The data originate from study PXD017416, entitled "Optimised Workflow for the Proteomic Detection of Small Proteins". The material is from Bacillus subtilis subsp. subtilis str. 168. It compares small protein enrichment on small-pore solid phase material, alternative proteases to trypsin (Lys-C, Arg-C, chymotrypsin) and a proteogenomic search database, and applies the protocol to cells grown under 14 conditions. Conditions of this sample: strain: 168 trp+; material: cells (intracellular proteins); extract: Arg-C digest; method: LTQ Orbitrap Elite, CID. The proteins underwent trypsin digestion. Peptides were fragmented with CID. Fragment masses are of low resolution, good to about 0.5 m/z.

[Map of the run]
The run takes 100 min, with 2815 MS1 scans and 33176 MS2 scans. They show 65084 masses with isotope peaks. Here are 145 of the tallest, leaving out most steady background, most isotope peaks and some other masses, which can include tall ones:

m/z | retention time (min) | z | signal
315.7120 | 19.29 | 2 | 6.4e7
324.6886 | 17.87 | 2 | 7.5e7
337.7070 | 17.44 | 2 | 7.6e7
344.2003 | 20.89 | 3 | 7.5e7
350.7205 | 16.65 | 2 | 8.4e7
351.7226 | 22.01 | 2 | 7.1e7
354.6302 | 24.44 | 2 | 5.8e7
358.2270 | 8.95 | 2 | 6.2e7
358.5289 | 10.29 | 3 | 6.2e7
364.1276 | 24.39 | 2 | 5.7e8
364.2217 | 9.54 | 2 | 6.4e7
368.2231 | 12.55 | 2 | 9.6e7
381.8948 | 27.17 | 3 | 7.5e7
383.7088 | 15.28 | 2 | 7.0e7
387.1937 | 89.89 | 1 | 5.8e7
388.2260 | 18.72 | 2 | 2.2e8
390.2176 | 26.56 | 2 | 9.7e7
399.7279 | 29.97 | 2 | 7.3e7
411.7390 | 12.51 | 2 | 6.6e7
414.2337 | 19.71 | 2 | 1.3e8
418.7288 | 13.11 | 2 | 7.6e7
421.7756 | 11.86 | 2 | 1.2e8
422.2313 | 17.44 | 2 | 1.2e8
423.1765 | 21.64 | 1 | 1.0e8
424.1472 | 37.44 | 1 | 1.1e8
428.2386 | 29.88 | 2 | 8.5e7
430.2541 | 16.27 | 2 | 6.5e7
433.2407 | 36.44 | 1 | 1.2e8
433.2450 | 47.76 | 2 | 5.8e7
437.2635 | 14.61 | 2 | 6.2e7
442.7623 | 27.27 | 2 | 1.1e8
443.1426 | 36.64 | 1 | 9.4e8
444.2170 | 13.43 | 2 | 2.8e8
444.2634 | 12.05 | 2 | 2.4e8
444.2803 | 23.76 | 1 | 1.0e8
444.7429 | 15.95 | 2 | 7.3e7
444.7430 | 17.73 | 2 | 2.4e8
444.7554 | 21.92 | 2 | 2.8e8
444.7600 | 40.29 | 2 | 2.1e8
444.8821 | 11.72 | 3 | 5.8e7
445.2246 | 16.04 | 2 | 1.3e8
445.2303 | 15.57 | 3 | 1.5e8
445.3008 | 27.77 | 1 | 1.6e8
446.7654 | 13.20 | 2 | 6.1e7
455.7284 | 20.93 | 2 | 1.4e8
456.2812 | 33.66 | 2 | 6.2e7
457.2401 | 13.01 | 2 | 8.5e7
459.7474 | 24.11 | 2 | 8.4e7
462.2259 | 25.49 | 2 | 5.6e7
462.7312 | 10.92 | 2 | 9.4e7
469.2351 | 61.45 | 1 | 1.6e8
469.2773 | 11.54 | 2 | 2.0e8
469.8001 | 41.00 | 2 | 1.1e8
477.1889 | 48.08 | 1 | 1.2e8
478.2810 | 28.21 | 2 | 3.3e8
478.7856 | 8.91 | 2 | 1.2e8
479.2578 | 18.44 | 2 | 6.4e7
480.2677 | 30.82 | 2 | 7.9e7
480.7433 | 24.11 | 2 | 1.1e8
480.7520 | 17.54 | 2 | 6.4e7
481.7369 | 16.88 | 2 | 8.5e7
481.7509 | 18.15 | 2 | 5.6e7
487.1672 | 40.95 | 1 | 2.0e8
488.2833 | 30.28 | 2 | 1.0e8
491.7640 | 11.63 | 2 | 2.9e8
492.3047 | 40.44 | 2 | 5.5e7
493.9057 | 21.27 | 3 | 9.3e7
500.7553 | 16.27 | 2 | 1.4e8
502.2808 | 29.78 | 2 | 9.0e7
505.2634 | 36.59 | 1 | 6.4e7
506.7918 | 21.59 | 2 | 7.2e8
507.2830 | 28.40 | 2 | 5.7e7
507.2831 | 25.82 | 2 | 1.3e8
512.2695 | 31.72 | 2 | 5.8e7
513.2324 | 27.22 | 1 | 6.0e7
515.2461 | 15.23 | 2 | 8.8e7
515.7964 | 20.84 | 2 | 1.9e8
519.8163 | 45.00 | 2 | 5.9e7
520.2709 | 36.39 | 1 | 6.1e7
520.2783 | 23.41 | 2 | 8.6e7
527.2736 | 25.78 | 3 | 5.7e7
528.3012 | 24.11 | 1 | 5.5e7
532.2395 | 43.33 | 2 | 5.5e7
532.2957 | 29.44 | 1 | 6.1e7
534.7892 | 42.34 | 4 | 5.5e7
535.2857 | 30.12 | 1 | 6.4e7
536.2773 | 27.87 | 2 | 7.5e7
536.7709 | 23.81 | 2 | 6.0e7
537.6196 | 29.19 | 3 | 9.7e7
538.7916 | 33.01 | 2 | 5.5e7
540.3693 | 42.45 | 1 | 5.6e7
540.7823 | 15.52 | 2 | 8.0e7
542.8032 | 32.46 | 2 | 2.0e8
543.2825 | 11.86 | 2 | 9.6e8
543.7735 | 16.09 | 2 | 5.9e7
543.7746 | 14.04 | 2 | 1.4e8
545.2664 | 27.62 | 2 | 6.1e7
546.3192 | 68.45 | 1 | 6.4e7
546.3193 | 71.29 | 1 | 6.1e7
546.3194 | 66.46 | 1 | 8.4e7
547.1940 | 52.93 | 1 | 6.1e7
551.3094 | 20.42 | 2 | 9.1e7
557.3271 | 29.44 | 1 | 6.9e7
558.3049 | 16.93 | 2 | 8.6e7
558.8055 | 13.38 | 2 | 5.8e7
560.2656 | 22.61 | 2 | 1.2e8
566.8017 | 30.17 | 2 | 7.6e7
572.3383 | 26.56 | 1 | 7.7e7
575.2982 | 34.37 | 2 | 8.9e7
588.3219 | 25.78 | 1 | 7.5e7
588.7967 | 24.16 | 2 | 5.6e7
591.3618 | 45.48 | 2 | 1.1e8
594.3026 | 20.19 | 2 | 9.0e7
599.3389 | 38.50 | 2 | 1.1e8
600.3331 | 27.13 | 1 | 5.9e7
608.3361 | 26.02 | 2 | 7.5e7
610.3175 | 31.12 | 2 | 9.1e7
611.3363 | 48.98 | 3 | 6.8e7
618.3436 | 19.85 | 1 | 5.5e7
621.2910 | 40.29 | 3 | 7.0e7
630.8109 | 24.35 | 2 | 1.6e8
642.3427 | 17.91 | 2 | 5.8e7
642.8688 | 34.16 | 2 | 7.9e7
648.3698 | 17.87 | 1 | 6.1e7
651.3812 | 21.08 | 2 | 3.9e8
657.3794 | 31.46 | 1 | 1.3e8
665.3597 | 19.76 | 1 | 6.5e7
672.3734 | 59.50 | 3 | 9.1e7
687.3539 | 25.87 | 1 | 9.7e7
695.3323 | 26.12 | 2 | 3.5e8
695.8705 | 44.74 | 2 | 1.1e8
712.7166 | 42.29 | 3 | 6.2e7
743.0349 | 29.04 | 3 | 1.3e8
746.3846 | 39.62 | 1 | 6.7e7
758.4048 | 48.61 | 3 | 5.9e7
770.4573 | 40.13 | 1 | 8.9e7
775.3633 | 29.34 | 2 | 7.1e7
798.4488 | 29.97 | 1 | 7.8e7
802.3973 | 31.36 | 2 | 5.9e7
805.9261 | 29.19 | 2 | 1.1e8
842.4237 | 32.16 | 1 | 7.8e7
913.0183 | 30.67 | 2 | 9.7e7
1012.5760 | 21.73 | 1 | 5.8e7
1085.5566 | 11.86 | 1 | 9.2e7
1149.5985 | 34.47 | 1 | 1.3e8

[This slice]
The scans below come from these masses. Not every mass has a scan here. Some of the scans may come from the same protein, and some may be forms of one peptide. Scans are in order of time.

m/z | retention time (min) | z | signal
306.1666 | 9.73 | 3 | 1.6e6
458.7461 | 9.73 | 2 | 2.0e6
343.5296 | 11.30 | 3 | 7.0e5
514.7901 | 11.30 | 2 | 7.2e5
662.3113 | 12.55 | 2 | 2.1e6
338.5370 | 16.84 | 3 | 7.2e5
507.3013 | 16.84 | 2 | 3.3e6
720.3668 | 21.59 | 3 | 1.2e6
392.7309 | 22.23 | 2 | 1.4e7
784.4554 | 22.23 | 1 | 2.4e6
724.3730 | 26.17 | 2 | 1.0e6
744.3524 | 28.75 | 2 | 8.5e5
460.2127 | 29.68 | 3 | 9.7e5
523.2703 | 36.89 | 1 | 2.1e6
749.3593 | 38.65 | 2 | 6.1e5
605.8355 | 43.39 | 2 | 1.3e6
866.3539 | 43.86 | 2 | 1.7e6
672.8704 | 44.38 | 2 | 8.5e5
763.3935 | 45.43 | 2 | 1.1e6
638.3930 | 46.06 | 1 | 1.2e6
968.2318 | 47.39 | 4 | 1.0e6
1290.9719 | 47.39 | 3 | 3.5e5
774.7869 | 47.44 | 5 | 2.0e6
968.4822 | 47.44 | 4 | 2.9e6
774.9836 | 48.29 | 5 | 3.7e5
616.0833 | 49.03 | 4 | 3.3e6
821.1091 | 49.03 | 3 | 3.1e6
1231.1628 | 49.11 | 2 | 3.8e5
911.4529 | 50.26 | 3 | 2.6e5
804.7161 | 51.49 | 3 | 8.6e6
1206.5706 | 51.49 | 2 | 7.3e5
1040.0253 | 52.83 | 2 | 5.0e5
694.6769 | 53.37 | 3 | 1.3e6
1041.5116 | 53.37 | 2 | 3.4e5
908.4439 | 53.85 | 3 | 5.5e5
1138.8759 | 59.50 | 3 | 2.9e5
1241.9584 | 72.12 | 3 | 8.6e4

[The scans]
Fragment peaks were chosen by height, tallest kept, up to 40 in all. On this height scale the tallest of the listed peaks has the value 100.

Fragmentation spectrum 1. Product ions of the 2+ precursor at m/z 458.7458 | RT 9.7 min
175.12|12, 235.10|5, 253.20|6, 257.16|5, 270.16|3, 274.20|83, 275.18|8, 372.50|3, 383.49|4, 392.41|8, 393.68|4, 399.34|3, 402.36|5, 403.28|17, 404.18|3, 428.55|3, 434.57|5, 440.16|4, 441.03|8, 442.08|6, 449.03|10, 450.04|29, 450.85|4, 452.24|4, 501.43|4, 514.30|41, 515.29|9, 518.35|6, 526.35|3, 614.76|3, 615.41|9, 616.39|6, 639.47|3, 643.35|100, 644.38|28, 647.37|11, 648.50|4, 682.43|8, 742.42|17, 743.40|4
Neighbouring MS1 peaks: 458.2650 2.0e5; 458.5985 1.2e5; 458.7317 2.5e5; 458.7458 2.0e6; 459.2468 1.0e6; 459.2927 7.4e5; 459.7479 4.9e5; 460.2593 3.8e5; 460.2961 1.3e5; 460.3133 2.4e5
Fragment annotation: 643.35 = b5; 274.20 = y2; 514.30 = b4; 450.04 = p-H2O^2; 644.38 = b5+i; 403.28 = y3; 742.42 = b6; 175.12 = y1; 647.37 = y5; 515.29 = b4+i; 518.35 = y4; 253.20 = b2-NH3; 402.36 = y6^2; 257.16 = y2-NH3; 648.50 = y5+i; 743.40 = b6+i; 404.18 = y3+i; 399.34 = b3; 270.16 = b2
Candidate sequences:
1. IREDEVR, probability 99%

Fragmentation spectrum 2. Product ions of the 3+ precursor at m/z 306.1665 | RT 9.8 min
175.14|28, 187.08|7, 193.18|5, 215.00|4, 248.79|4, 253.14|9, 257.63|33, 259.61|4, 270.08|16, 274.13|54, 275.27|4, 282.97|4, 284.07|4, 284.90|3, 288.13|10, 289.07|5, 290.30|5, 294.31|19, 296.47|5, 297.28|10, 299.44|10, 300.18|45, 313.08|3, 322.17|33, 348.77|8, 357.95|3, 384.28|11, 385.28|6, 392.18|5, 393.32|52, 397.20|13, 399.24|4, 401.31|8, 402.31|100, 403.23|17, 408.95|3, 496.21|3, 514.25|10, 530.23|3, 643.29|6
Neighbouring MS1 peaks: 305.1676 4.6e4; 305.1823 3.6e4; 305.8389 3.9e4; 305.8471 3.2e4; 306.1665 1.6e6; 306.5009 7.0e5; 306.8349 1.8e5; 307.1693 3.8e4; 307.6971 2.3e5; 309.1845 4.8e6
Same neutral mass as scan 1, at another charge and at about the same time. Recurring here: that scan's b2, b3, b4, b5, y1, y2, y3 and y6^2.
Fragment annotation: 402.31 = y6^2; 274.13 = y2; 393.32 = y6-H2O^2; 300.18 = p-H2O^3; 257.63 = b4^2; 322.17 = b5^2; 175.14 = y1; 403.23 = y3; 270.08 = b2; 514.25 = b4; 253.14 = b2-NH3; 643.29 = b5; 259.61 = y4^2; 399.24 = b3; 496.21 = b4-H2O
Candidate sequences:
1. IREDEVR, probability 99%

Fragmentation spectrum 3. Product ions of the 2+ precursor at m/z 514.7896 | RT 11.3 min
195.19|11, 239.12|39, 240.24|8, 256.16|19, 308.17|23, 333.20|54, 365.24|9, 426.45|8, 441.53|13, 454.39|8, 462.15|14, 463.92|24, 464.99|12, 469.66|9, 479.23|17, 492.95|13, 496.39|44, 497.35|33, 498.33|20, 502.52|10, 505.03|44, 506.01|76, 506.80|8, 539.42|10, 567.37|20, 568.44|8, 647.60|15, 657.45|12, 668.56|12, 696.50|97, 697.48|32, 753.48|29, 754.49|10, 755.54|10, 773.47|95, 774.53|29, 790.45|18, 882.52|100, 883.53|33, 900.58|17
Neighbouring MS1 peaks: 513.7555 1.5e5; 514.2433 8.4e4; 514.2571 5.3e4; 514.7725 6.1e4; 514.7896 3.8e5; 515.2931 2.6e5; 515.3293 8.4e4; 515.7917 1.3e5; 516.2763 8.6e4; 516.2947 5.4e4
Fragment annotation: 882.52 = b8; 696.50 = b6; 773.47 = y7; 506.01 = p-H2O^2; 333.20 = y3; 239.12 = b2-NH3; 883.53 = b8+i; 697.48 = b6+i; 753.48 = b7; 774.53 = y7+i; 567.37 = b5; 256.16 = b2; 462.15 = y4; 754.49 = b7+i; 539.42 = a5; 454.39 = b4; 568.44 = b5+i; 426.45 = a4
Candidate sequences:
1. VRPTIEGEK, probability 99%

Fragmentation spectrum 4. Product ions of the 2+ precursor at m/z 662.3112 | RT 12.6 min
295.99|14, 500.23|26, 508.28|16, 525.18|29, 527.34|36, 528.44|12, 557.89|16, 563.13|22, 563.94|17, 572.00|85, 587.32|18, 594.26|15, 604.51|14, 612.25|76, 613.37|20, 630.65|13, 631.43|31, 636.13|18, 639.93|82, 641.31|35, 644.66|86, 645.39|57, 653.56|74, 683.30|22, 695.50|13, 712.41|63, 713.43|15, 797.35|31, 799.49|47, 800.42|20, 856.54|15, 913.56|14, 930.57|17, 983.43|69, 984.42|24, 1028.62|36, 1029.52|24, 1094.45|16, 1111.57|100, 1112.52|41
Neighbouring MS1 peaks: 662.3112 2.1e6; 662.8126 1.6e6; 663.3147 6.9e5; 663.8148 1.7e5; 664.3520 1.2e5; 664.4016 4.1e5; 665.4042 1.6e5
Fragment annotation: 1111.57 = y11; 572.00 = b12^2; 612.25 = y6; 653.56 = p-H2O^2; 983.43 = y10; 712.41 = b7; 799.49 = b8; 1112.52 = y11+i; 1028.62 = b11; 527.34 = b5; 641.31 = b6; 797.35 = y8; 525.18 = y5; 984.42 = y10+i; 1029.52 = b11+i; 683.30 = y7; 800.42 = b8+i; 613.37 = y6+i; 508.28 = y5-NH3; 1094.45 = y11-NH3; 594.26 = y6-H2O; 856.54 = b9; 713.43 = b7+i; 913.56 = b10; 695.50 = b7-NH3; 528.44 = b5+i
Candidate sequences:
1. IVKGENASGGDNY, probability 99%

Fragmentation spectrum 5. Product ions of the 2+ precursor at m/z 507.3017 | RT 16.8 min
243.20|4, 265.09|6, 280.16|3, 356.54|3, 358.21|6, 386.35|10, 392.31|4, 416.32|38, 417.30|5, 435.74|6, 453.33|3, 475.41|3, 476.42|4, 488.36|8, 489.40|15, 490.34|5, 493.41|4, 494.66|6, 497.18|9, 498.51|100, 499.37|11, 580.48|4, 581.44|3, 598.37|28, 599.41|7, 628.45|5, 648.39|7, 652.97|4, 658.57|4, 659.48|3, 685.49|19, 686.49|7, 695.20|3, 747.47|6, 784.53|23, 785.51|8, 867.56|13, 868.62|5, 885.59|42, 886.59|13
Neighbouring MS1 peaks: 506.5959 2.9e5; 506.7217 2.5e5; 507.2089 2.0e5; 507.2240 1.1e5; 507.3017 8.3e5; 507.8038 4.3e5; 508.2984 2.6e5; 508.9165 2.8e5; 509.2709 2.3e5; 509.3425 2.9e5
Fragment annotation: 498.51 = p-H2O^2; 885.59 = y9; 416.32 = y4; 598.37 = b6; 784.53 = y8; 685.49 = y7; 886.59 = y9+i; 867.56 = b9; 386.35 = b4; 785.51 = y8+i; 599.41 = b6+i; 686.49 = y7+i; 417.30 = y4+i; 628.45 = y6; 580.48 = b6-H2O
Candidate sequences:
1. KTVGPDIGVK, probability 99%

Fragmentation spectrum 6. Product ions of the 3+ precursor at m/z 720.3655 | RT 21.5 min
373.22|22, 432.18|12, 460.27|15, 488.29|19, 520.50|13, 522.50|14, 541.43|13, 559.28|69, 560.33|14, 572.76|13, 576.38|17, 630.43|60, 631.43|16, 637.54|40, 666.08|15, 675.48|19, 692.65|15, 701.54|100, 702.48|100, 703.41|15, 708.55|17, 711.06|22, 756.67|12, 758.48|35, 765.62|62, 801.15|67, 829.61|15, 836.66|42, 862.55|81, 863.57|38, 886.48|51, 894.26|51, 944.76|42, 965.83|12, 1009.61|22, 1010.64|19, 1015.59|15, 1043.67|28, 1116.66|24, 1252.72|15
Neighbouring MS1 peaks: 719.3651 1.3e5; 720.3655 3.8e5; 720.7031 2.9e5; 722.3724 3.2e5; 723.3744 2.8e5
Fragment annotation: 701.54 = b13^2; 559.28 = y5; 801.15 = b15^2; 765.62 = b14^2; 630.43 = y6; 886.48 = y9; 894.26 = b17^2; 836.66 = b16^2; 944.76 = b18^2; 637.54 = b11^2; 758.48 = y7; 1043.67 = b9; 1116.66 = y11; 373.22 = y3; 488.29 = y4; 631.43 = y6+i; 829.61 = y8; 666.08 = b12^2; 692.65 = b13-H2O^2; 1015.59 = y10; 560.33 = y5+i; 522.50 = b9^2; 572.76 = b10^2; 541.43 = y5-H2O; 756.67 = b14-H2O^2; 965.83 = y18^2
Candidate sequences:
1. TKQKTEDLVTEGAQAADTPR, probability 99%

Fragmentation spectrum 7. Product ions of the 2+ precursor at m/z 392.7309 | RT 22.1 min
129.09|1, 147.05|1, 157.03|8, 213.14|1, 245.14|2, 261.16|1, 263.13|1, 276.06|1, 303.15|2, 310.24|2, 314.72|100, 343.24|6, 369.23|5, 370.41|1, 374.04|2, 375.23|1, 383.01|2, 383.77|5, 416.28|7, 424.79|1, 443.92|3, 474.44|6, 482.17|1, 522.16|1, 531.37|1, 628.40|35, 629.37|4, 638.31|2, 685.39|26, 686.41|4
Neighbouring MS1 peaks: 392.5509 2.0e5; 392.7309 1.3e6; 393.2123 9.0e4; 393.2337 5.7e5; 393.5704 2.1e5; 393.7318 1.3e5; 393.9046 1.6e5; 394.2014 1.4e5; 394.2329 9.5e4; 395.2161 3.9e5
Against scan 5, the neutral mass is about 229.14 Da lighter. The peaks in common include that scan's y4, y6 and y7. Moved by the same mass: scan 5's b4 to 157.03 (b2 here), b6 to 369.23 (b4 here), b9 to 638.31 (b7 here).
Fragment annotation: 314.72 = y6^2; 628.40 = y6; 685.39 = y7; 157.03 = b2; 416.28 = y4; 343.24 = y7^2; 383.77 = p-H2O^2; 369.23 = b4; 686.41 = y7+i; 629.37 = y6+i; 303.15 = y3; 638.31 = b7; 370.41 = b4+i
Candidate sequences:
1. VGPDIGVK, probability 99%

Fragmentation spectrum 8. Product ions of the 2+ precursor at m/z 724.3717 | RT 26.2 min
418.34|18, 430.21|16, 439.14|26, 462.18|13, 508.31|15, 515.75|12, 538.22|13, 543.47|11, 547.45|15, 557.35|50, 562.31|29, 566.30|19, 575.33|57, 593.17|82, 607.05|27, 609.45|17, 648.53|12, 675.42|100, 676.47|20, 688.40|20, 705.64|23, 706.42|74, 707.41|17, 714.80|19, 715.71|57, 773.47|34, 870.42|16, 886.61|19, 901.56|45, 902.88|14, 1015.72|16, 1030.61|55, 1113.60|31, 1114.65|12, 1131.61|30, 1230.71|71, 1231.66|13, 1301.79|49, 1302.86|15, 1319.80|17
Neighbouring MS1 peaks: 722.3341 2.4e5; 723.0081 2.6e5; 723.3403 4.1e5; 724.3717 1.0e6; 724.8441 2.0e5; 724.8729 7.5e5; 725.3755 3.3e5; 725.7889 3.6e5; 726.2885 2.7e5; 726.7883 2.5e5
Fragment annotation: 675.42 = b5; 1230.71 = b10; 715.71 = p-H2O^2; 1030.61 = b8; 1301.79 = b11; 901.56 = b7; 773.47 = y7; 1113.60 = b9-H2O; 1131.61 = b9; 562.31 = b4; 676.47 = y6; 886.61 = y8; 418.34 = y4; 1015.72 = y9; 508.31 = y9^2; 1302.86 = b11+i; 547.45 = y5; 1231.66 = b10+i
Candidate sequences:
1. RFEELPEETVAK, probability 99%

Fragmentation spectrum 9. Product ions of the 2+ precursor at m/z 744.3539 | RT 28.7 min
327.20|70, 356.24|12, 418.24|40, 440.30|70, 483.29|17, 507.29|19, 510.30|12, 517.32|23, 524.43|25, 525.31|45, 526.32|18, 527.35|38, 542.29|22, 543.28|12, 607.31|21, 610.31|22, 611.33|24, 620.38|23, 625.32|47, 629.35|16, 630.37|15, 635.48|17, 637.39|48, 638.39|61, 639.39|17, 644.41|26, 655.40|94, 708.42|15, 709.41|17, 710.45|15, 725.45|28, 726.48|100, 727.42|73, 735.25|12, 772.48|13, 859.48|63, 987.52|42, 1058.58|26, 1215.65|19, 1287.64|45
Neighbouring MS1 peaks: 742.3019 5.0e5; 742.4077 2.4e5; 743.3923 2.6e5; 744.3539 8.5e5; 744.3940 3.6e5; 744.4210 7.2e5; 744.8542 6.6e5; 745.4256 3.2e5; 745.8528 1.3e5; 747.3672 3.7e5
Fragment annotation: 859.48 = y7; 625.32 = y5; 1287.64 = y11; 987.52 = y8; 644.41 = y11^2; 1058.58 = y9; 611.33 = b6-H2O; 607.31 = y5-H2O; 635.48 = y11-H2O^2; 483.29 = b5-H2O; 629.35 = b6; 772.48 = y6; 735.25 = p-H2O^2
Candidate sequences:
1. TVNDAQSFSEVYK, probability 99%

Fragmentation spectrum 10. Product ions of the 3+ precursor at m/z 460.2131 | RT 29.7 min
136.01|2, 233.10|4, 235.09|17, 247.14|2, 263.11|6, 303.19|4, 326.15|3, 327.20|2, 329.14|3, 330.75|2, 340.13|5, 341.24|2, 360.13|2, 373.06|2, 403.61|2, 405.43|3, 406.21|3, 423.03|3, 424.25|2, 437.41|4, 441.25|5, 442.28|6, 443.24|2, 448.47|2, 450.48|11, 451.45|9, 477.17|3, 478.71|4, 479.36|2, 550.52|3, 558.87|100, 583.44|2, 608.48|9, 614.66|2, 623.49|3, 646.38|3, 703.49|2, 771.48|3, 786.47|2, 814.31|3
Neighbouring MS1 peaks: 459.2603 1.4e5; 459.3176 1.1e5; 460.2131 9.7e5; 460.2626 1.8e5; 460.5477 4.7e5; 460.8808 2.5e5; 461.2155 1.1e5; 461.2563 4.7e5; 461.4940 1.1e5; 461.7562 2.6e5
Fragment annotation: 558.87 = y8^2; 235.09 = a2; 608.48 = y9^2; 263.11 = b2; 478.71 = y7^2; 303.19 = y2; 646.38 = y5; 405.43 = y6^2; 423.03 = b3
Candidate sequences:
1. YVC[Carbamidomethyl]FYPMDKR, probability 99%

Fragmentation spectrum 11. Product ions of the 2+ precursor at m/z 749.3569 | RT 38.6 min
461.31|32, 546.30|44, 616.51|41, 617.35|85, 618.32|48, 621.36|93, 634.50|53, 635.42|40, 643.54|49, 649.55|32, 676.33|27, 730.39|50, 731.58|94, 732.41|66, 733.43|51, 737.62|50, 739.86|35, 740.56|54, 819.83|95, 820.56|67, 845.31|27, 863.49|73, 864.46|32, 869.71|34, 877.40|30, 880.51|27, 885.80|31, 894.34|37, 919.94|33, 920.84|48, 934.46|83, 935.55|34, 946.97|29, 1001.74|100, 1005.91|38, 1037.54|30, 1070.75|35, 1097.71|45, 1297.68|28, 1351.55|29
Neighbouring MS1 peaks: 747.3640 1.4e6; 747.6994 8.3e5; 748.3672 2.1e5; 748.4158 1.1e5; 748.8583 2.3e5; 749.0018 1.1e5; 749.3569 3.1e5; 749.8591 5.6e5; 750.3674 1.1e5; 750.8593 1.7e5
Fragment annotation: 621.36 = y5; 934.46 = y8; 863.49 = y7; 740.56 = p-H2O^2; 1097.71 = y9; 546.30 = b5-H2O; 935.55 = y8+i; 649.55 = y11^2; 864.46 = y7+i; 461.31 = y4; 877.40 = b8; 1037.54 = b9; 1351.55 = b12; 1297.68 = y11; 845.31 = y7-H2O
Candidate sequences:
1. SIAEYAIEC[Carbamidomethyl]SLNK, probability 90%

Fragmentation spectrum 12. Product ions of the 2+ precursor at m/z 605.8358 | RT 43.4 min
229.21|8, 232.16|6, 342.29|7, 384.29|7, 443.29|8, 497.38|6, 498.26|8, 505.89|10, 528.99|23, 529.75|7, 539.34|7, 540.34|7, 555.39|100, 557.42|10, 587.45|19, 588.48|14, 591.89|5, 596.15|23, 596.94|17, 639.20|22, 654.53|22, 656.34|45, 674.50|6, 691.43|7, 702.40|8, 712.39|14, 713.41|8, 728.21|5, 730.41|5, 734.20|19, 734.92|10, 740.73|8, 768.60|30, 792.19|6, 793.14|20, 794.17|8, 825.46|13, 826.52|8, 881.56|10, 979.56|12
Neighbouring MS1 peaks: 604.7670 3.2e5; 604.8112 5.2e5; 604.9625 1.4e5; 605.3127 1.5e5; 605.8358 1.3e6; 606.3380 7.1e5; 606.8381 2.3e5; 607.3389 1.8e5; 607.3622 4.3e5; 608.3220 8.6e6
Fragment annotation: 555.39 = y5; 656.34 = b6; 768.60 = y7; 654.53 = y6; 979.56 = b9; 881.56 = y8; 505.89 = y9^2; 557.42 = b5; 443.29 = b4; 539.34 = b5-H2O; 232.16 = y2
Candidate sequences:
1. AEELNVPLLGR, probability 90%

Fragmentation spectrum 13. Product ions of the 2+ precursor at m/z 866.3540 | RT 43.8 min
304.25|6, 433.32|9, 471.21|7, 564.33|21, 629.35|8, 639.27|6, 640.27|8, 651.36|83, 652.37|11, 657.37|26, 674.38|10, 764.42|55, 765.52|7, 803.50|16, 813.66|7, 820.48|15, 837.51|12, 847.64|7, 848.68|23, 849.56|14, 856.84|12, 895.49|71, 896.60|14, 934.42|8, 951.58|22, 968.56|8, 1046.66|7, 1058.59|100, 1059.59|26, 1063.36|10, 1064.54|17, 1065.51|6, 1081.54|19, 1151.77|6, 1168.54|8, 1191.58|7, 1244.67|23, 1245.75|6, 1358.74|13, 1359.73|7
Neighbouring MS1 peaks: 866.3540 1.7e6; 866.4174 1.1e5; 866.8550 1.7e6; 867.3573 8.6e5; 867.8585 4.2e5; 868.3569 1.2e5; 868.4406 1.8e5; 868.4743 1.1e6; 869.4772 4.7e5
Fragment annotation: 1058.59 = y8; 651.36 = y5; 895.49 = y7; 764.42 = y6; 1059.59 = y8+i; 657.37 = b6-NH3; 1244.67 = y9; 564.33 = y4; 1081.54 = b9; 1064.54 = b9-NH3; 820.48 = b7-NH3; 896.60 = y7+i; 1358.74 = y10; 837.51 = b7; 652.37 = y5+i; 674.38 = b6; 433.32 = y3; 968.56 = b8; 1168.54 = b10; 1359.73 = y10+i; 765.52 = y6+i; 471.21 = b5-NH3; 1065.51 = b9-NH3+i; 1245.75 = y9+i; 304.25 = y2
Candidate sequences:
1. SGNDNWYMLSMEER, probability 99%

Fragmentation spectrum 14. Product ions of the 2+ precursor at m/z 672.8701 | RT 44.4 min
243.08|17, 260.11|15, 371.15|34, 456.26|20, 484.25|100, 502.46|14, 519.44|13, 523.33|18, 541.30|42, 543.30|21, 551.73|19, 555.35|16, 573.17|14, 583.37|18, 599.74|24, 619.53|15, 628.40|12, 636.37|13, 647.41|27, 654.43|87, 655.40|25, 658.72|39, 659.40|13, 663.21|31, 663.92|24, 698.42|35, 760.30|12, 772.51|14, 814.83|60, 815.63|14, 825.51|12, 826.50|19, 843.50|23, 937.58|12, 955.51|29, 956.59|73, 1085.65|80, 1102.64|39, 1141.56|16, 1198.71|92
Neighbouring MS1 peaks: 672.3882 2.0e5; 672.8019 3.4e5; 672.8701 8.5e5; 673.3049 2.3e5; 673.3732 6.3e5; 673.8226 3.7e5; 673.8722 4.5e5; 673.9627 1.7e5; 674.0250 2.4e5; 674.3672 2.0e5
Fragment annotation: 1198.71 = b10; 1085.65 = b9; 956.59 = b8; 1102.64 = y9; 698.42 = y6; 955.51 = y8; 647.41 = b5; 663.92 = p-H2O^2; 843.50 = b7; 826.50 = y7; 583.37 = y5-H2O; 243.08 = b2; 260.11 = y2; 502.46 = y4; 519.44 = b4; 937.58 = y8-H2O; 825.51 = b7-H2O
Candidate sequences:
1. LEFEKPVIELQ, probability 99%

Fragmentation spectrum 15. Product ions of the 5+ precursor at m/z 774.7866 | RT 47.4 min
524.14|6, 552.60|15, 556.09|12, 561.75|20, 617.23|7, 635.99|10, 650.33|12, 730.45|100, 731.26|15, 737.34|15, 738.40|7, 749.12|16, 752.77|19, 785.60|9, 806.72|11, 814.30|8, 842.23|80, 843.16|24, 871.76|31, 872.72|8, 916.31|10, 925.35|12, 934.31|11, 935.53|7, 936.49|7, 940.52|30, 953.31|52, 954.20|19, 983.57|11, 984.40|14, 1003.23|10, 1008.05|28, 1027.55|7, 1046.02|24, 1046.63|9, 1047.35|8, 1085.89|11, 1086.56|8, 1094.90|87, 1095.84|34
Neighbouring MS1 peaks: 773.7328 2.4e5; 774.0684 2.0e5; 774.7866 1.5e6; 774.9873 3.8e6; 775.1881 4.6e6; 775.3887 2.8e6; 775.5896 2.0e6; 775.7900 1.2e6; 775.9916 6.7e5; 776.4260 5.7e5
Fragment annotation: 730.45 = y19^3; 1094.90 = y19^2; 842.23 = b14^2; 953.31 = y16^2; 871.76 = y15^2; 1046.02 = y18^2; 737.34 = y6; 934.31 = b16^2; 983.57 = b17^2; 806.72 = b13^2; 635.99 = y16^3; 738.40 = y6+i
Candidate sequences:
1. IPLKQPDWDKDQFAPSVYDENHPIGEIYQDIAK, probability 90%

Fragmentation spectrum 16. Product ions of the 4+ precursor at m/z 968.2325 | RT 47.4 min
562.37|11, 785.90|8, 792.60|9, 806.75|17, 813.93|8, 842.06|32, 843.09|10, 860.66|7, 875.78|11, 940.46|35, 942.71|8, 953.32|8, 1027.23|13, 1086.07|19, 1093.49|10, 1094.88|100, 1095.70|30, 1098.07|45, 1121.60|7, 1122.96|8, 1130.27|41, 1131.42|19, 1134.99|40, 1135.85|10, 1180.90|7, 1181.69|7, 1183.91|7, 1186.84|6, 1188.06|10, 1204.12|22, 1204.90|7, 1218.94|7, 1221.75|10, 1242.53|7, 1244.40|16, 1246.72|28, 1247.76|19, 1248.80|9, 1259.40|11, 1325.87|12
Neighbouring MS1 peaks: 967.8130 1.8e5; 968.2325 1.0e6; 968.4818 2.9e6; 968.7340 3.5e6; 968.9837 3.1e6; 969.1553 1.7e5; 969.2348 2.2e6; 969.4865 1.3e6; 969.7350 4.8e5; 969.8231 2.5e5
The same neutral mass as scan 15, in a different charge state and at about the same time. The peaks in common include that scan's b13^2, b14^2, y16^2 and y19^2.
Fragment annotation: 1094.88 = y19^2; 1130.27 = y20^2; 842.06 = b14^2; 1246.72 = y11; 1247.76 = y11+i; 806.75 = b13^2; 1244.40 = b21^2; 1027.23 = y26^3; 875.78 = b22^3; 562.37 = b5-H2O; 1093.49 = b9; 1221.75 = b10; 792.60 = b7; 1122.96 = b19^2; 953.32 = y16^2; 813.93 = y14^2; 1180.90 = b30^3
Candidate sequences:
1. IPLKQPDWDKDQFAPSVYDENHPIGEIYQDIAK, probability 90%

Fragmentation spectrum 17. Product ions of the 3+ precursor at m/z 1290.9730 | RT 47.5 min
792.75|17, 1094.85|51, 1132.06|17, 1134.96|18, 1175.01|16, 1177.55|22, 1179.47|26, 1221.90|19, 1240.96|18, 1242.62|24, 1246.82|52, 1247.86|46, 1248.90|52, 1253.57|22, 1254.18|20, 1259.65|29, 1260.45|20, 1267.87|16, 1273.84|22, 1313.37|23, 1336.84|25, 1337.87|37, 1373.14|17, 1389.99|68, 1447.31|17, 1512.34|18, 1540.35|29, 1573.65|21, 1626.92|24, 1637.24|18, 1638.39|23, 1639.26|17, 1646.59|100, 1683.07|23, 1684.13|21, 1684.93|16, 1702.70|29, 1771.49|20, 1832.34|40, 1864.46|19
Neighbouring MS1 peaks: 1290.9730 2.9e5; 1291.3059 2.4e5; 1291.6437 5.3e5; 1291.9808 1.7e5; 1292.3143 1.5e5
Fragment annotation: 1646.59 = y28^2; 1389.99 = y24^2; 1246.82 = y11; 1094.85 = y19^2; 1247.86 = y11+i; 1540.35 = y26^2; 1336.84 = b11; 1242.62 = b32^3; 1626.92 = y14; 1313.37 = b22^2; 1253.57 = y32^3; 1221.90 = b10; 792.75 = b7
Candidate sequences:
1. IPLKQPDWDKDQ[Deamidated]FAPSVYDENHPIGEIYQDIAK, probability 40%
2. IPLKQPDWDKDQFAPSVYDEN[Deamidated]HPIGEIYQDIAK, probability 20%
3. IPLKQPDWDKDQFAPSVYDENHPIGEIYQ[Deamidated]DIAK, probability 5%

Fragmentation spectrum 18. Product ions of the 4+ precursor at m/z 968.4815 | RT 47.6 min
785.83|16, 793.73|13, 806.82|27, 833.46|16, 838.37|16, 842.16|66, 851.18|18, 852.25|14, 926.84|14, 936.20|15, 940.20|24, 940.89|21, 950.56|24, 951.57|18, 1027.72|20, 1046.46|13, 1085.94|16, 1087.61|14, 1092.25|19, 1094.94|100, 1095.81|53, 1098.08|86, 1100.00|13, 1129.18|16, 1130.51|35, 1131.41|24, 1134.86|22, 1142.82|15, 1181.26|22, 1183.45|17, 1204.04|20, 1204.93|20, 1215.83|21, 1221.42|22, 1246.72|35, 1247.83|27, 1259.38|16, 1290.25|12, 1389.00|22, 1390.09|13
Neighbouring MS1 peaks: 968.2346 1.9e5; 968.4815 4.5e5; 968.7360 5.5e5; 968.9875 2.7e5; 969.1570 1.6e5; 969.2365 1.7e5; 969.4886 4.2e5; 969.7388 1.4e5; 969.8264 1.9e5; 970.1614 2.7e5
Fragment annotation: 1094.94 = y19^2; 842.16 = b14^2; 1130.51 = y20^2; 1246.72 = y11; 1247.83 = y11+i; 1204.04 = y21^2; 1046.46 = y18^2
Candidate sequences:
1. IPLKQPDWDKDQFAPSVYDENHPIGEIYQDIAK selected as M+1, probability 30%
2. IPLKQPDWDKDQFAPSVYDEN[Deamidated]HPIGEIYQDIAK, probability 25%
3. IPLKQPDWDKDQFAPSVYDENHPIGEIYQ[Deamidated]DIAK, probability 25%

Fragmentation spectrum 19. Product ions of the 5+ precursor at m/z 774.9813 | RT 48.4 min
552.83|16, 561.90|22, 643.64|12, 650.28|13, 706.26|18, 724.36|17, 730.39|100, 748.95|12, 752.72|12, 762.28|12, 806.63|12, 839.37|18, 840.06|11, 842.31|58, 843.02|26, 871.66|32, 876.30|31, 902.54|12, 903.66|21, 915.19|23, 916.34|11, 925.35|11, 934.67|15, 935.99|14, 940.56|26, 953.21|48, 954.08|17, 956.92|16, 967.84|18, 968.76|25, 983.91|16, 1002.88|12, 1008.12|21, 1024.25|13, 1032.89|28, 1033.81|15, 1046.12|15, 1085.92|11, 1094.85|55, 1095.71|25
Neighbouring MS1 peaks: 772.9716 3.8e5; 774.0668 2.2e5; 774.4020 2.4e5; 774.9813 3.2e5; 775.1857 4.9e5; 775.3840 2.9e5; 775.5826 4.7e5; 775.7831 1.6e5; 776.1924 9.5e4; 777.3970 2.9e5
Fragment annotation: 730.39 = y19^3; 842.31 = b14^2; 1094.85 = y19^2; 953.21 = y16^2; 871.66 = y15^2; 983.91 = b17^2; 1046.12 = y18^2; 934.67 = b16^2; 1002.88 = y17^2
Candidate sequences:
1. IPLKQPDWDKDQ[Deamidated]FAPSVYDENHPIGEIYQDIAK, probability 35%
2. IPLKQPDWDKDQFAPSVYDENHPIGEIYQDIAK selected as M+1, probability 15%
3. IPLKQPDWDKDQFAPSVYDEN[Deamidated]HPIGEIYQDIAK, probability 15%
4. IPLKQPDWDKDQFAPSVYDENHPIGEIYQ[Deamidated]DIAK, probability 10%

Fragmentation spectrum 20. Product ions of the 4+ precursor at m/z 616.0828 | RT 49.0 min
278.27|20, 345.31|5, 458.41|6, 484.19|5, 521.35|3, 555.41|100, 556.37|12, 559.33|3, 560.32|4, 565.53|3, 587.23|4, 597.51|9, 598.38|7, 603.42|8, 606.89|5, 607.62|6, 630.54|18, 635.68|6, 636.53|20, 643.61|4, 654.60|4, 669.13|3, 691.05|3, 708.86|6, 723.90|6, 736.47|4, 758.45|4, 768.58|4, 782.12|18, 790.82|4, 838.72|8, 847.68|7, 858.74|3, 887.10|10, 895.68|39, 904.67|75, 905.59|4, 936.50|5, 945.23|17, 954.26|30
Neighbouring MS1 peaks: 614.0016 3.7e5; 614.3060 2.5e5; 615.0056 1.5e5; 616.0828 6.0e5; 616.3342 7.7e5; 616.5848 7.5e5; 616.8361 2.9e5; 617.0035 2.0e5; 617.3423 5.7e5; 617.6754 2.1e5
Compared with scan 12, the neutral mass is about 1250.65 Da heavier. The peaks in common include scan 12's y5, y6 and y7.
Fragment annotation: 555.41 = y5; 904.67 = b17^2; 895.68 = b9 or b17-H2O^2; 954.26 = b18^2; 636.53 = y6-H2O or b18^3; 278.27 = y5^2; 782.12 = b15-H2O^2; 945.23 = b18-H2O^2; 556.37 = y5+i; 603.42 = b17^3; 847.68 = b16^2; 458.41 = y4; 345.31 = y3; 654.60 = y6; 768.58 = y7; 521.35 = b4-H2O
Candidate sequences:
1. EYVFGKGGGDKLAEELNVPLLGR, probability 99%

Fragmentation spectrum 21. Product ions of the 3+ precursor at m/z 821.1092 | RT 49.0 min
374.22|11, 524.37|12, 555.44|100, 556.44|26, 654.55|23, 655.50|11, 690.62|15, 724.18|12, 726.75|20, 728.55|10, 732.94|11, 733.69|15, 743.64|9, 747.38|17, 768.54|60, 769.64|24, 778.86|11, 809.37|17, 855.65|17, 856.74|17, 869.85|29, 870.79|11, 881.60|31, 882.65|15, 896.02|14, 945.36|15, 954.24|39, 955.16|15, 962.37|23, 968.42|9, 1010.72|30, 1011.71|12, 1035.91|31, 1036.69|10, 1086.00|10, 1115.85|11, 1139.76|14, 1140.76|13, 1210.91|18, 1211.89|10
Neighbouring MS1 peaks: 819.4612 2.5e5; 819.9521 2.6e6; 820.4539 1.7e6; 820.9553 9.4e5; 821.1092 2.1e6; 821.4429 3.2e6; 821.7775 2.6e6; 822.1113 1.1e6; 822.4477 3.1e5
Same neutral mass as scan 20, at another charge and at about the same time. Recurring here: that scan's b18^2, y5, y6 and y7.
Fragment annotation: 555.44 = y5; 768.54 = y7; 954.24 = b18^2; 881.60 = y8; 1035.91 = y20^2; 1010.72 = y9; 869.85 = y17^2; 556.44 = y5+i; 769.64 = y7+i; 962.37 = y19^2; 654.55 = y6; 726.75 = y13^2 or b14^2; 1210.91 = y11; 882.65 = y8+i; 1139.76 = y10; 724.18 = y21^3; 1011.71 = y9+i; 655.50 = y6+i; 1115.85 = b21^2; 1211.89 = y11+i
Candidate sequences:
1. EYVFGKGGGDKLAEELNVPLLGR, probability 99%

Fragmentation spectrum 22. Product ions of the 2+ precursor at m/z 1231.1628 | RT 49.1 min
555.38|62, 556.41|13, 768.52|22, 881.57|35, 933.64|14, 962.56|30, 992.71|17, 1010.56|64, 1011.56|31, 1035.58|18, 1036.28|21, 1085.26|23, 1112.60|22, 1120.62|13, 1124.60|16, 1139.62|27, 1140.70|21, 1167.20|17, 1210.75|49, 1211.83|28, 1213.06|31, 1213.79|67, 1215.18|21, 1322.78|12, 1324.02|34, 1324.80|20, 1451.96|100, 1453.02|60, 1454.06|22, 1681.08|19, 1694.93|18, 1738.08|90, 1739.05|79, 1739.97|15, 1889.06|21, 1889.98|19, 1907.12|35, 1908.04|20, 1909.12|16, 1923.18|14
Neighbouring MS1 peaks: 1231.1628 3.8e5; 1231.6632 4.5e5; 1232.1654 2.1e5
The same neutral mass as scan 21, at another charge and at about the same time. Recurring here: scan 21's y5, y7, y8, y10, y11 and y20^2.
Fragment annotation: 1451.96 = y13; 1738.08 = y17; 1739.05 = y17+i; 1010.56 = b10 or y9; 555.38 = y5; 1453.02 = y13+i; 1210.75 = y11; 1907.12 = b18; 881.57 = y8; 1324.02 = y12; 1211.83 = y11+i; 1139.62 = y10; 1085.26 = y21^2; 768.52 = y7; 1889.06 = b18-H2O; 1140.70 = y10+i; 1908.04 = b18+i; 1681.08 = y16; 1035.58 = y20^2; 992.71 = y9-H2O or b10-H2O; 1923.18 = y19; 933.64 = y18^2; 1120.62 = b11-H2O; 556.41 = y5+i; 1322.78 = b13
Candidate sequences:
1. EYVFGKGGGDKLAEELNVPLLGR, probability 99%

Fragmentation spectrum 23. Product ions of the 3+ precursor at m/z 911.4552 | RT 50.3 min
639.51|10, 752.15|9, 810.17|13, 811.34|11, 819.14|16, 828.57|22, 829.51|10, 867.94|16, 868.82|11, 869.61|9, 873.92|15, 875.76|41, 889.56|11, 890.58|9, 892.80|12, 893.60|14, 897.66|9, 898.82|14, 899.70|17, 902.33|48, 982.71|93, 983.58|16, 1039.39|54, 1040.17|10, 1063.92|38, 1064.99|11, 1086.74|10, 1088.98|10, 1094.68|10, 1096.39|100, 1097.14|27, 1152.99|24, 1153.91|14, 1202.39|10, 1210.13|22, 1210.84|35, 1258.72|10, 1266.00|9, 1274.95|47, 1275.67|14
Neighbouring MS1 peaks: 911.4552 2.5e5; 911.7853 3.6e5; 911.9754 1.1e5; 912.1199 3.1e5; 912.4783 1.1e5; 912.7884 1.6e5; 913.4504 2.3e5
Fragment annotation: 1096.39 = y20^2; 982.71 = y18^2; 1039.39 = y19^2; 1274.95 = y23^2; 875.76 = y16^2; 1152.99 = y21^2; 828.57 = y8; 1210.13 = y22^2; 819.14 = y15^2; 873.92 = y24^3; 1086.74 = y10; 1094.68 = b20^2; 1258.72 = y12; 829.51 = y8+i
Candidate sequences:
1. IAEDLNLDVIQLHGDEEPADADALR, probability 90%

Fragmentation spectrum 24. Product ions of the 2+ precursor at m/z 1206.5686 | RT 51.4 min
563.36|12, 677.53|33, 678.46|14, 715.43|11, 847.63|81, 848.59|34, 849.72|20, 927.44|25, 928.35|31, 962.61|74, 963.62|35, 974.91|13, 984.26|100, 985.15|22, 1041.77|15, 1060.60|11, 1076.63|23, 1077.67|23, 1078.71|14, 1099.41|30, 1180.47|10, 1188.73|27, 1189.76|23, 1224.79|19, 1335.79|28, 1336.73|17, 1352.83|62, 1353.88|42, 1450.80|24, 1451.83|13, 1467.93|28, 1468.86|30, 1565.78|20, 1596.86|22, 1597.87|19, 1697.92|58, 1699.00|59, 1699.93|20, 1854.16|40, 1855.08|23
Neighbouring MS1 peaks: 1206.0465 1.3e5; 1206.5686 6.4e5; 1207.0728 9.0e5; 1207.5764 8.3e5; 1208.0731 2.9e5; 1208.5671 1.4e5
Fragment annotation: 984.26 = y17^2; 847.63 = y7; 962.61 = y8; 1352.83 = y11; 1699.00 = y14+i; 1697.92 = y14; 1353.88 = y11+i; 1854.16 = y16; 963.62 = y8+i; 848.59 = y7+i; 677.53 = y5; 1468.86 = y12+i; 1467.93 = y12; 1335.79 = y11-NH3 or b12; 1188.73 = b11; 927.44 = b9-H2O; 1450.80 = b13 or y12-NH3; 1855.08 = y16+i; 1189.76 = b11+i; 1077.67 = y9; 1596.86 = y13; 1565.78 = b14; 1597.87 = y13+i; 1224.79 = y10; 1041.77 = y18^2; 1078.71 = y9+i; 678.46 = y5+i; 563.36 = y4; 1060.60 = b10; 715.43 = b7
Candidate sequences:
1. SENDIGVTEDQFDDAVNFLKR, probability 99%

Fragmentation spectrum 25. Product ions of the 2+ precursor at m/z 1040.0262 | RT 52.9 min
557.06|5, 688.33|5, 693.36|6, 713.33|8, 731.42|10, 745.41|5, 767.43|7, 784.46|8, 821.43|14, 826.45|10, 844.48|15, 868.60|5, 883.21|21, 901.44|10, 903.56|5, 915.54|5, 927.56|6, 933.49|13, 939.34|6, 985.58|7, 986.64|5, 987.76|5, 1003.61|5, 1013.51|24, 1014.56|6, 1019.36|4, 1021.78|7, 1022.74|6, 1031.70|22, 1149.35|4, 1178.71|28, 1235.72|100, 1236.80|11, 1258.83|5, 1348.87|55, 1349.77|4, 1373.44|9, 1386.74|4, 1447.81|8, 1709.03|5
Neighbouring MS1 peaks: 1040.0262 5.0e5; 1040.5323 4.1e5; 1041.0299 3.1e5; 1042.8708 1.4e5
Fragment annotation: 1235.72 = y12; 1348.87 = y13; 1178.71 = y11; 1013.51 = y10-H2O; 844.48 = b8; 821.43 = y8; 1236.80 = y12+i; 826.45 = b8-H2O; 901.44 = b9; 731.42 = b7; 1447.81 = y14; 713.33 = b7-H2O; 693.36 = y6; 1258.83 = b12; 1709.03 = y16; 1349.77 = y13+i; 1386.74 = b14
Candidate sequences:
1. GVDVC[Carbamidomethyl]TVIGFPLGANTTETK, probability 90%

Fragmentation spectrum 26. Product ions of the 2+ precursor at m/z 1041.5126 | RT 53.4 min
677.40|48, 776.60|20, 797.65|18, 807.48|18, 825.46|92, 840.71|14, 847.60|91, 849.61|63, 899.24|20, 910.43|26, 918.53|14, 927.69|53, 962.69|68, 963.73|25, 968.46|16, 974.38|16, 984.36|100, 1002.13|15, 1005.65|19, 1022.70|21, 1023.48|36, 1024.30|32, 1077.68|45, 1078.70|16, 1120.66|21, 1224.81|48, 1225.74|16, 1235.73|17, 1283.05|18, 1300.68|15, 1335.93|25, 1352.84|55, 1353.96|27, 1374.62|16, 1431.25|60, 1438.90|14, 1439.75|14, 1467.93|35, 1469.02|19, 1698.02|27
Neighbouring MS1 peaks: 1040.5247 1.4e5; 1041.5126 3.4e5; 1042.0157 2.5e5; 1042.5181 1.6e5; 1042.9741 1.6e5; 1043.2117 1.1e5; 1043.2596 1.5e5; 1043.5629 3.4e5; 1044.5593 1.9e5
Against scan 24, the neutral mass is about 330.11 Da lighter. Shared peaks include scan 24's y7, y8, y9, y10, y11, y12, y14 and y17^2. Moved by the same mass: scan 24's b14 to 1235.73 (b11 here).
Fragment annotation: 984.36 = y17^2; 847.60 = y7; 962.69 = y8; 849.61 = y14^2; 1352.84 = y11; 927.69 = y16^2; 1224.81 = y10; 1077.68 = y9; 1467.93 = y12; 1353.96 = y11+i; 1698.02 = y14; 963.73 = y8+i; 1120.66 = b10; 776.60 = y6; 899.24 = y15^2; 1469.02 = y12+i; 1005.65 = b9; 1235.73 = b11; 1225.74 = y10+i; 1078.70 = y9+i; 840.71 = y14-H2O^2
Candidate sequences:
1. DIGVTEDQFDDAVNFLKR, probability 99%

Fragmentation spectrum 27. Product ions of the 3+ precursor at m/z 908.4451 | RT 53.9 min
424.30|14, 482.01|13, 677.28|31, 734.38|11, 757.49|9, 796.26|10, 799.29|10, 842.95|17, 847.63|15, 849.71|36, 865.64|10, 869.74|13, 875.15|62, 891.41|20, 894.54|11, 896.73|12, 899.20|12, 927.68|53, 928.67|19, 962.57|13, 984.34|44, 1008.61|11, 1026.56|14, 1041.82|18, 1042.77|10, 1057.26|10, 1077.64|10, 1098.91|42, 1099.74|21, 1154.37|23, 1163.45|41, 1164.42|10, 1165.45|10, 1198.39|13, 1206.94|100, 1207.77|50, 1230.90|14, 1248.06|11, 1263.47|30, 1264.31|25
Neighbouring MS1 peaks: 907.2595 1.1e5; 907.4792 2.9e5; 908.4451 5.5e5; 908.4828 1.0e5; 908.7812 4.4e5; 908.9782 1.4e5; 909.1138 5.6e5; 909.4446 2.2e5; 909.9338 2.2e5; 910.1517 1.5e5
Against scan 24, this peptide measures about 311.19 Da heavier. Recurring here: that scan's y7, y8, y9, y17^2 and y18^2. Shifted by that mass: scan 24's b7 to 1026.56 (b10 here).
Fragment annotation: 1206.94 = y21^2; 875.15 = y23^3; 927.68 = y16^2; 984.34 = y17^2; 1098.91 = y19^2; 1163.45 = y20^2; 849.71 = y14^2; 1263.47 = y22^2; 1154.37 = y20-H2O^2 or b21^2; 1041.82 = y18^2; 847.63 = y7; 1026.56 = b10; 424.30 = y7^2; 482.01 = y8^2; 962.57 = y8; 899.20 = y15^2; 734.38 = y12^2; 1008.61 = b10-H2O; 1077.64 = y9; 757.49 = b7
Candidate sequences:
1. TPLSENDIGVTEDQFDDAVNFLKR, probability 99%

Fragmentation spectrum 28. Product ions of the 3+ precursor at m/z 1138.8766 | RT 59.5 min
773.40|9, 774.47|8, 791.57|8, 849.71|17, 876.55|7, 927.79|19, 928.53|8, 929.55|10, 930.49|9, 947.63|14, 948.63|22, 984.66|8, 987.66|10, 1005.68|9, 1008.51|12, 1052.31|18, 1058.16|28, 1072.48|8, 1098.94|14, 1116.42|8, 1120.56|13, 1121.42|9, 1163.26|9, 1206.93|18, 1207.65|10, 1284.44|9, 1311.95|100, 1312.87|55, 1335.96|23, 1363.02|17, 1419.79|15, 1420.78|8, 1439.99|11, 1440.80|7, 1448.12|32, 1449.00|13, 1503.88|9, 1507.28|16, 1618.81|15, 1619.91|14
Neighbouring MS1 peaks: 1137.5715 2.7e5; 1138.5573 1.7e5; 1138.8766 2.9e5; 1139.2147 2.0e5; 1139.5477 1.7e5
Fragment annotation: 1311.95 = y23^2; 1448.12 = y26^2; 1058.16 = y28^3; 927.79 = y16^2; 1206.93 = y21^2; 1363.02 = y24^2; 1419.79 = y25^2; 1098.94 = y19^2; 773.40 = b7-H2O; 1284.44 = b23^2; 1503.88 = y27-H2O^2; 984.66 = y17^2; 791.57 = b7
Candidate sequences:
1. EIFEGNTPLSENDIGVTEDQ[Deamidated]FDDAVNFLKR selected as M+1, probability 90%

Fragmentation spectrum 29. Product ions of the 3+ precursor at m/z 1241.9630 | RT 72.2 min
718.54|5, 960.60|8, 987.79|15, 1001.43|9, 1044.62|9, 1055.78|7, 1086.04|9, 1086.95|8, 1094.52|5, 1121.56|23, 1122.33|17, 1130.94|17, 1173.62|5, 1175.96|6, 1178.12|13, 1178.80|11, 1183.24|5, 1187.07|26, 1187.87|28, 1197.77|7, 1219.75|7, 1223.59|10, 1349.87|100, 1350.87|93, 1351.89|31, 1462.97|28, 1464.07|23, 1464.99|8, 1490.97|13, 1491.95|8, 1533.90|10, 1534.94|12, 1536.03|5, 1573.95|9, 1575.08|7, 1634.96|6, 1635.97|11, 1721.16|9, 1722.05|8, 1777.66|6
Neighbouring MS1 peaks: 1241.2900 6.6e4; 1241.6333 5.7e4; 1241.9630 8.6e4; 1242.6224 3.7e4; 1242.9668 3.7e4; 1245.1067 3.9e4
Fragment annotation: no assignments
Candidate sequences: unknown

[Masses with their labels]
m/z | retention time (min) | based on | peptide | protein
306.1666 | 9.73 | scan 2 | IREDEVR | salA
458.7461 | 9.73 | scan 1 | IREDEVR | salA
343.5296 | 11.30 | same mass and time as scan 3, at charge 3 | VRPTIEGEK | salA
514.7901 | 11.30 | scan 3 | VRPTIEGEK | salA
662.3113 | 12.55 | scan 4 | IVKGENASGGDNY | deoC
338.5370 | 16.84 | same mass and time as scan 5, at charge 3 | KTVGPDIGVK | deoC
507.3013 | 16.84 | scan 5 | KTVGPDIGVK | deoC
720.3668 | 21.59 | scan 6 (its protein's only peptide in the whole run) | TKQKTEDLVTEGAQAADTPR | yfjR (rests on one peptide)
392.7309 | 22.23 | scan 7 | VGPDIGVK | deoC
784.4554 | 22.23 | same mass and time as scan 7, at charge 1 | VGPDIGVK | deoC
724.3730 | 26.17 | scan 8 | RFEELPEETVAK | salA
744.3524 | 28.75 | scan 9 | TVNDAQSFSEVYK | yvrC
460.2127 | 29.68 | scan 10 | YVC[Carbamidomethyl]FYPMDKR | chdC
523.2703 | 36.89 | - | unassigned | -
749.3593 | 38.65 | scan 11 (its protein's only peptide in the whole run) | SIAEYAIEC[Carbamidomethyl]SLNK | fadE (rests on one peptide)
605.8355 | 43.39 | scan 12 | AEELNVPLLGR | salA
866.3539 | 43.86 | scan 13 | SGNDNWYMLSMEER | chdC
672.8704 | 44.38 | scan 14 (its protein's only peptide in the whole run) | LEFEKPVIELQ | accA (rests on one peptide)
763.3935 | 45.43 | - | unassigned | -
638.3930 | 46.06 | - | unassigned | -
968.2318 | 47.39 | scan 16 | IPLKQPDWDKDQFAPSVYDENHPIGEIYQDIAK | salA
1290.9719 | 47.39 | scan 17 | IPLKQPDWDKDQ[Deamidated]FAPSVYDENHPIGEIYQDIAK (only a guess) | salA, if the peptide is right
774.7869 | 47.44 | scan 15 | IPLKQPDWDKDQFAPSVYDENHPIGEIYQDIAK | salA
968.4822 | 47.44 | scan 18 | IPLKQPDWDKDQFAPSVYDENHPIGEIYQDIAK selected as M+1 (only a guess) | salA, if the peptide is right
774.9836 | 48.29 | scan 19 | IPLKQPDWDKDQ[Deamidated]FAPSVYDENHPIGEIYQDIAK (only a guess) | salA, if the peptide is right
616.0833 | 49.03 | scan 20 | EYVFGKGGGDKLAEELNVPLLGR | salA
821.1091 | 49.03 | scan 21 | EYVFGKGGGDKLAEELNVPLLGR | salA
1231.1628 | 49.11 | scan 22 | EYVFGKGGGDKLAEELNVPLLGR | salA
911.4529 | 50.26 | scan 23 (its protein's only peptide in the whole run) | IAEDLNLDVIQLHGDEEPADADALR | trpF (rests on one peptide)
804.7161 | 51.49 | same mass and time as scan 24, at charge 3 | SENDIGVTEDQFDDAVNFLKR | yjcQ
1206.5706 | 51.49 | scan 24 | SENDIGVTEDQFDDAVNFLKR | yjcQ
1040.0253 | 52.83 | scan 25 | GVDVC[Carbamidomethyl]TVIGFPLGANTTETK | deoC
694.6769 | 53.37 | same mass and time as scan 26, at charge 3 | DIGVTEDQFDDAVNFLKR | yjcQ
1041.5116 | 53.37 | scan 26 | DIGVTEDQFDDAVNFLKR | yjcQ
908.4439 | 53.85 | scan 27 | TPLSENDIGVTEDQFDDAVNFLKR | yjcQ
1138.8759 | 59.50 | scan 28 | EIFEGNTPLSENDIGVTEDQ[Deamidated]FDDAVNFLKR selected as M+1 | yjcQ
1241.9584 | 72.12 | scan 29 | unassigned | -

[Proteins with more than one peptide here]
- Scans 1, 2, 3, 8, 12, 15, 16, 20, 21 and 22: 6 peptides of Iron-sulfur cluster carrier protein (salA, P50863). These scans cover residues 2-8, 77-88, 158-166 and 287-342 of its 352 residues. Scans 17, 18 and 19 may belong here too.
- Scans 4, 5, 7 and 25: 4 peptides of Deoxyribose-phosphate aldolase (deoC, P39121). These scans cover residues 54-73, 172-181 and 211-223 of its 223 residues.
- Scans 10 and 13: 2 peptides of Coproheme decarboxylase (chdC, P39645). These scans cover residues 146-155 and 157-170 of its 254 residues.
- Scans 24, 26, 27 and 28: 4 peptides of Uncharacterized protein YjcQ (yjcQ, O31639). These scans cover residues 13-42 of its 94 residues.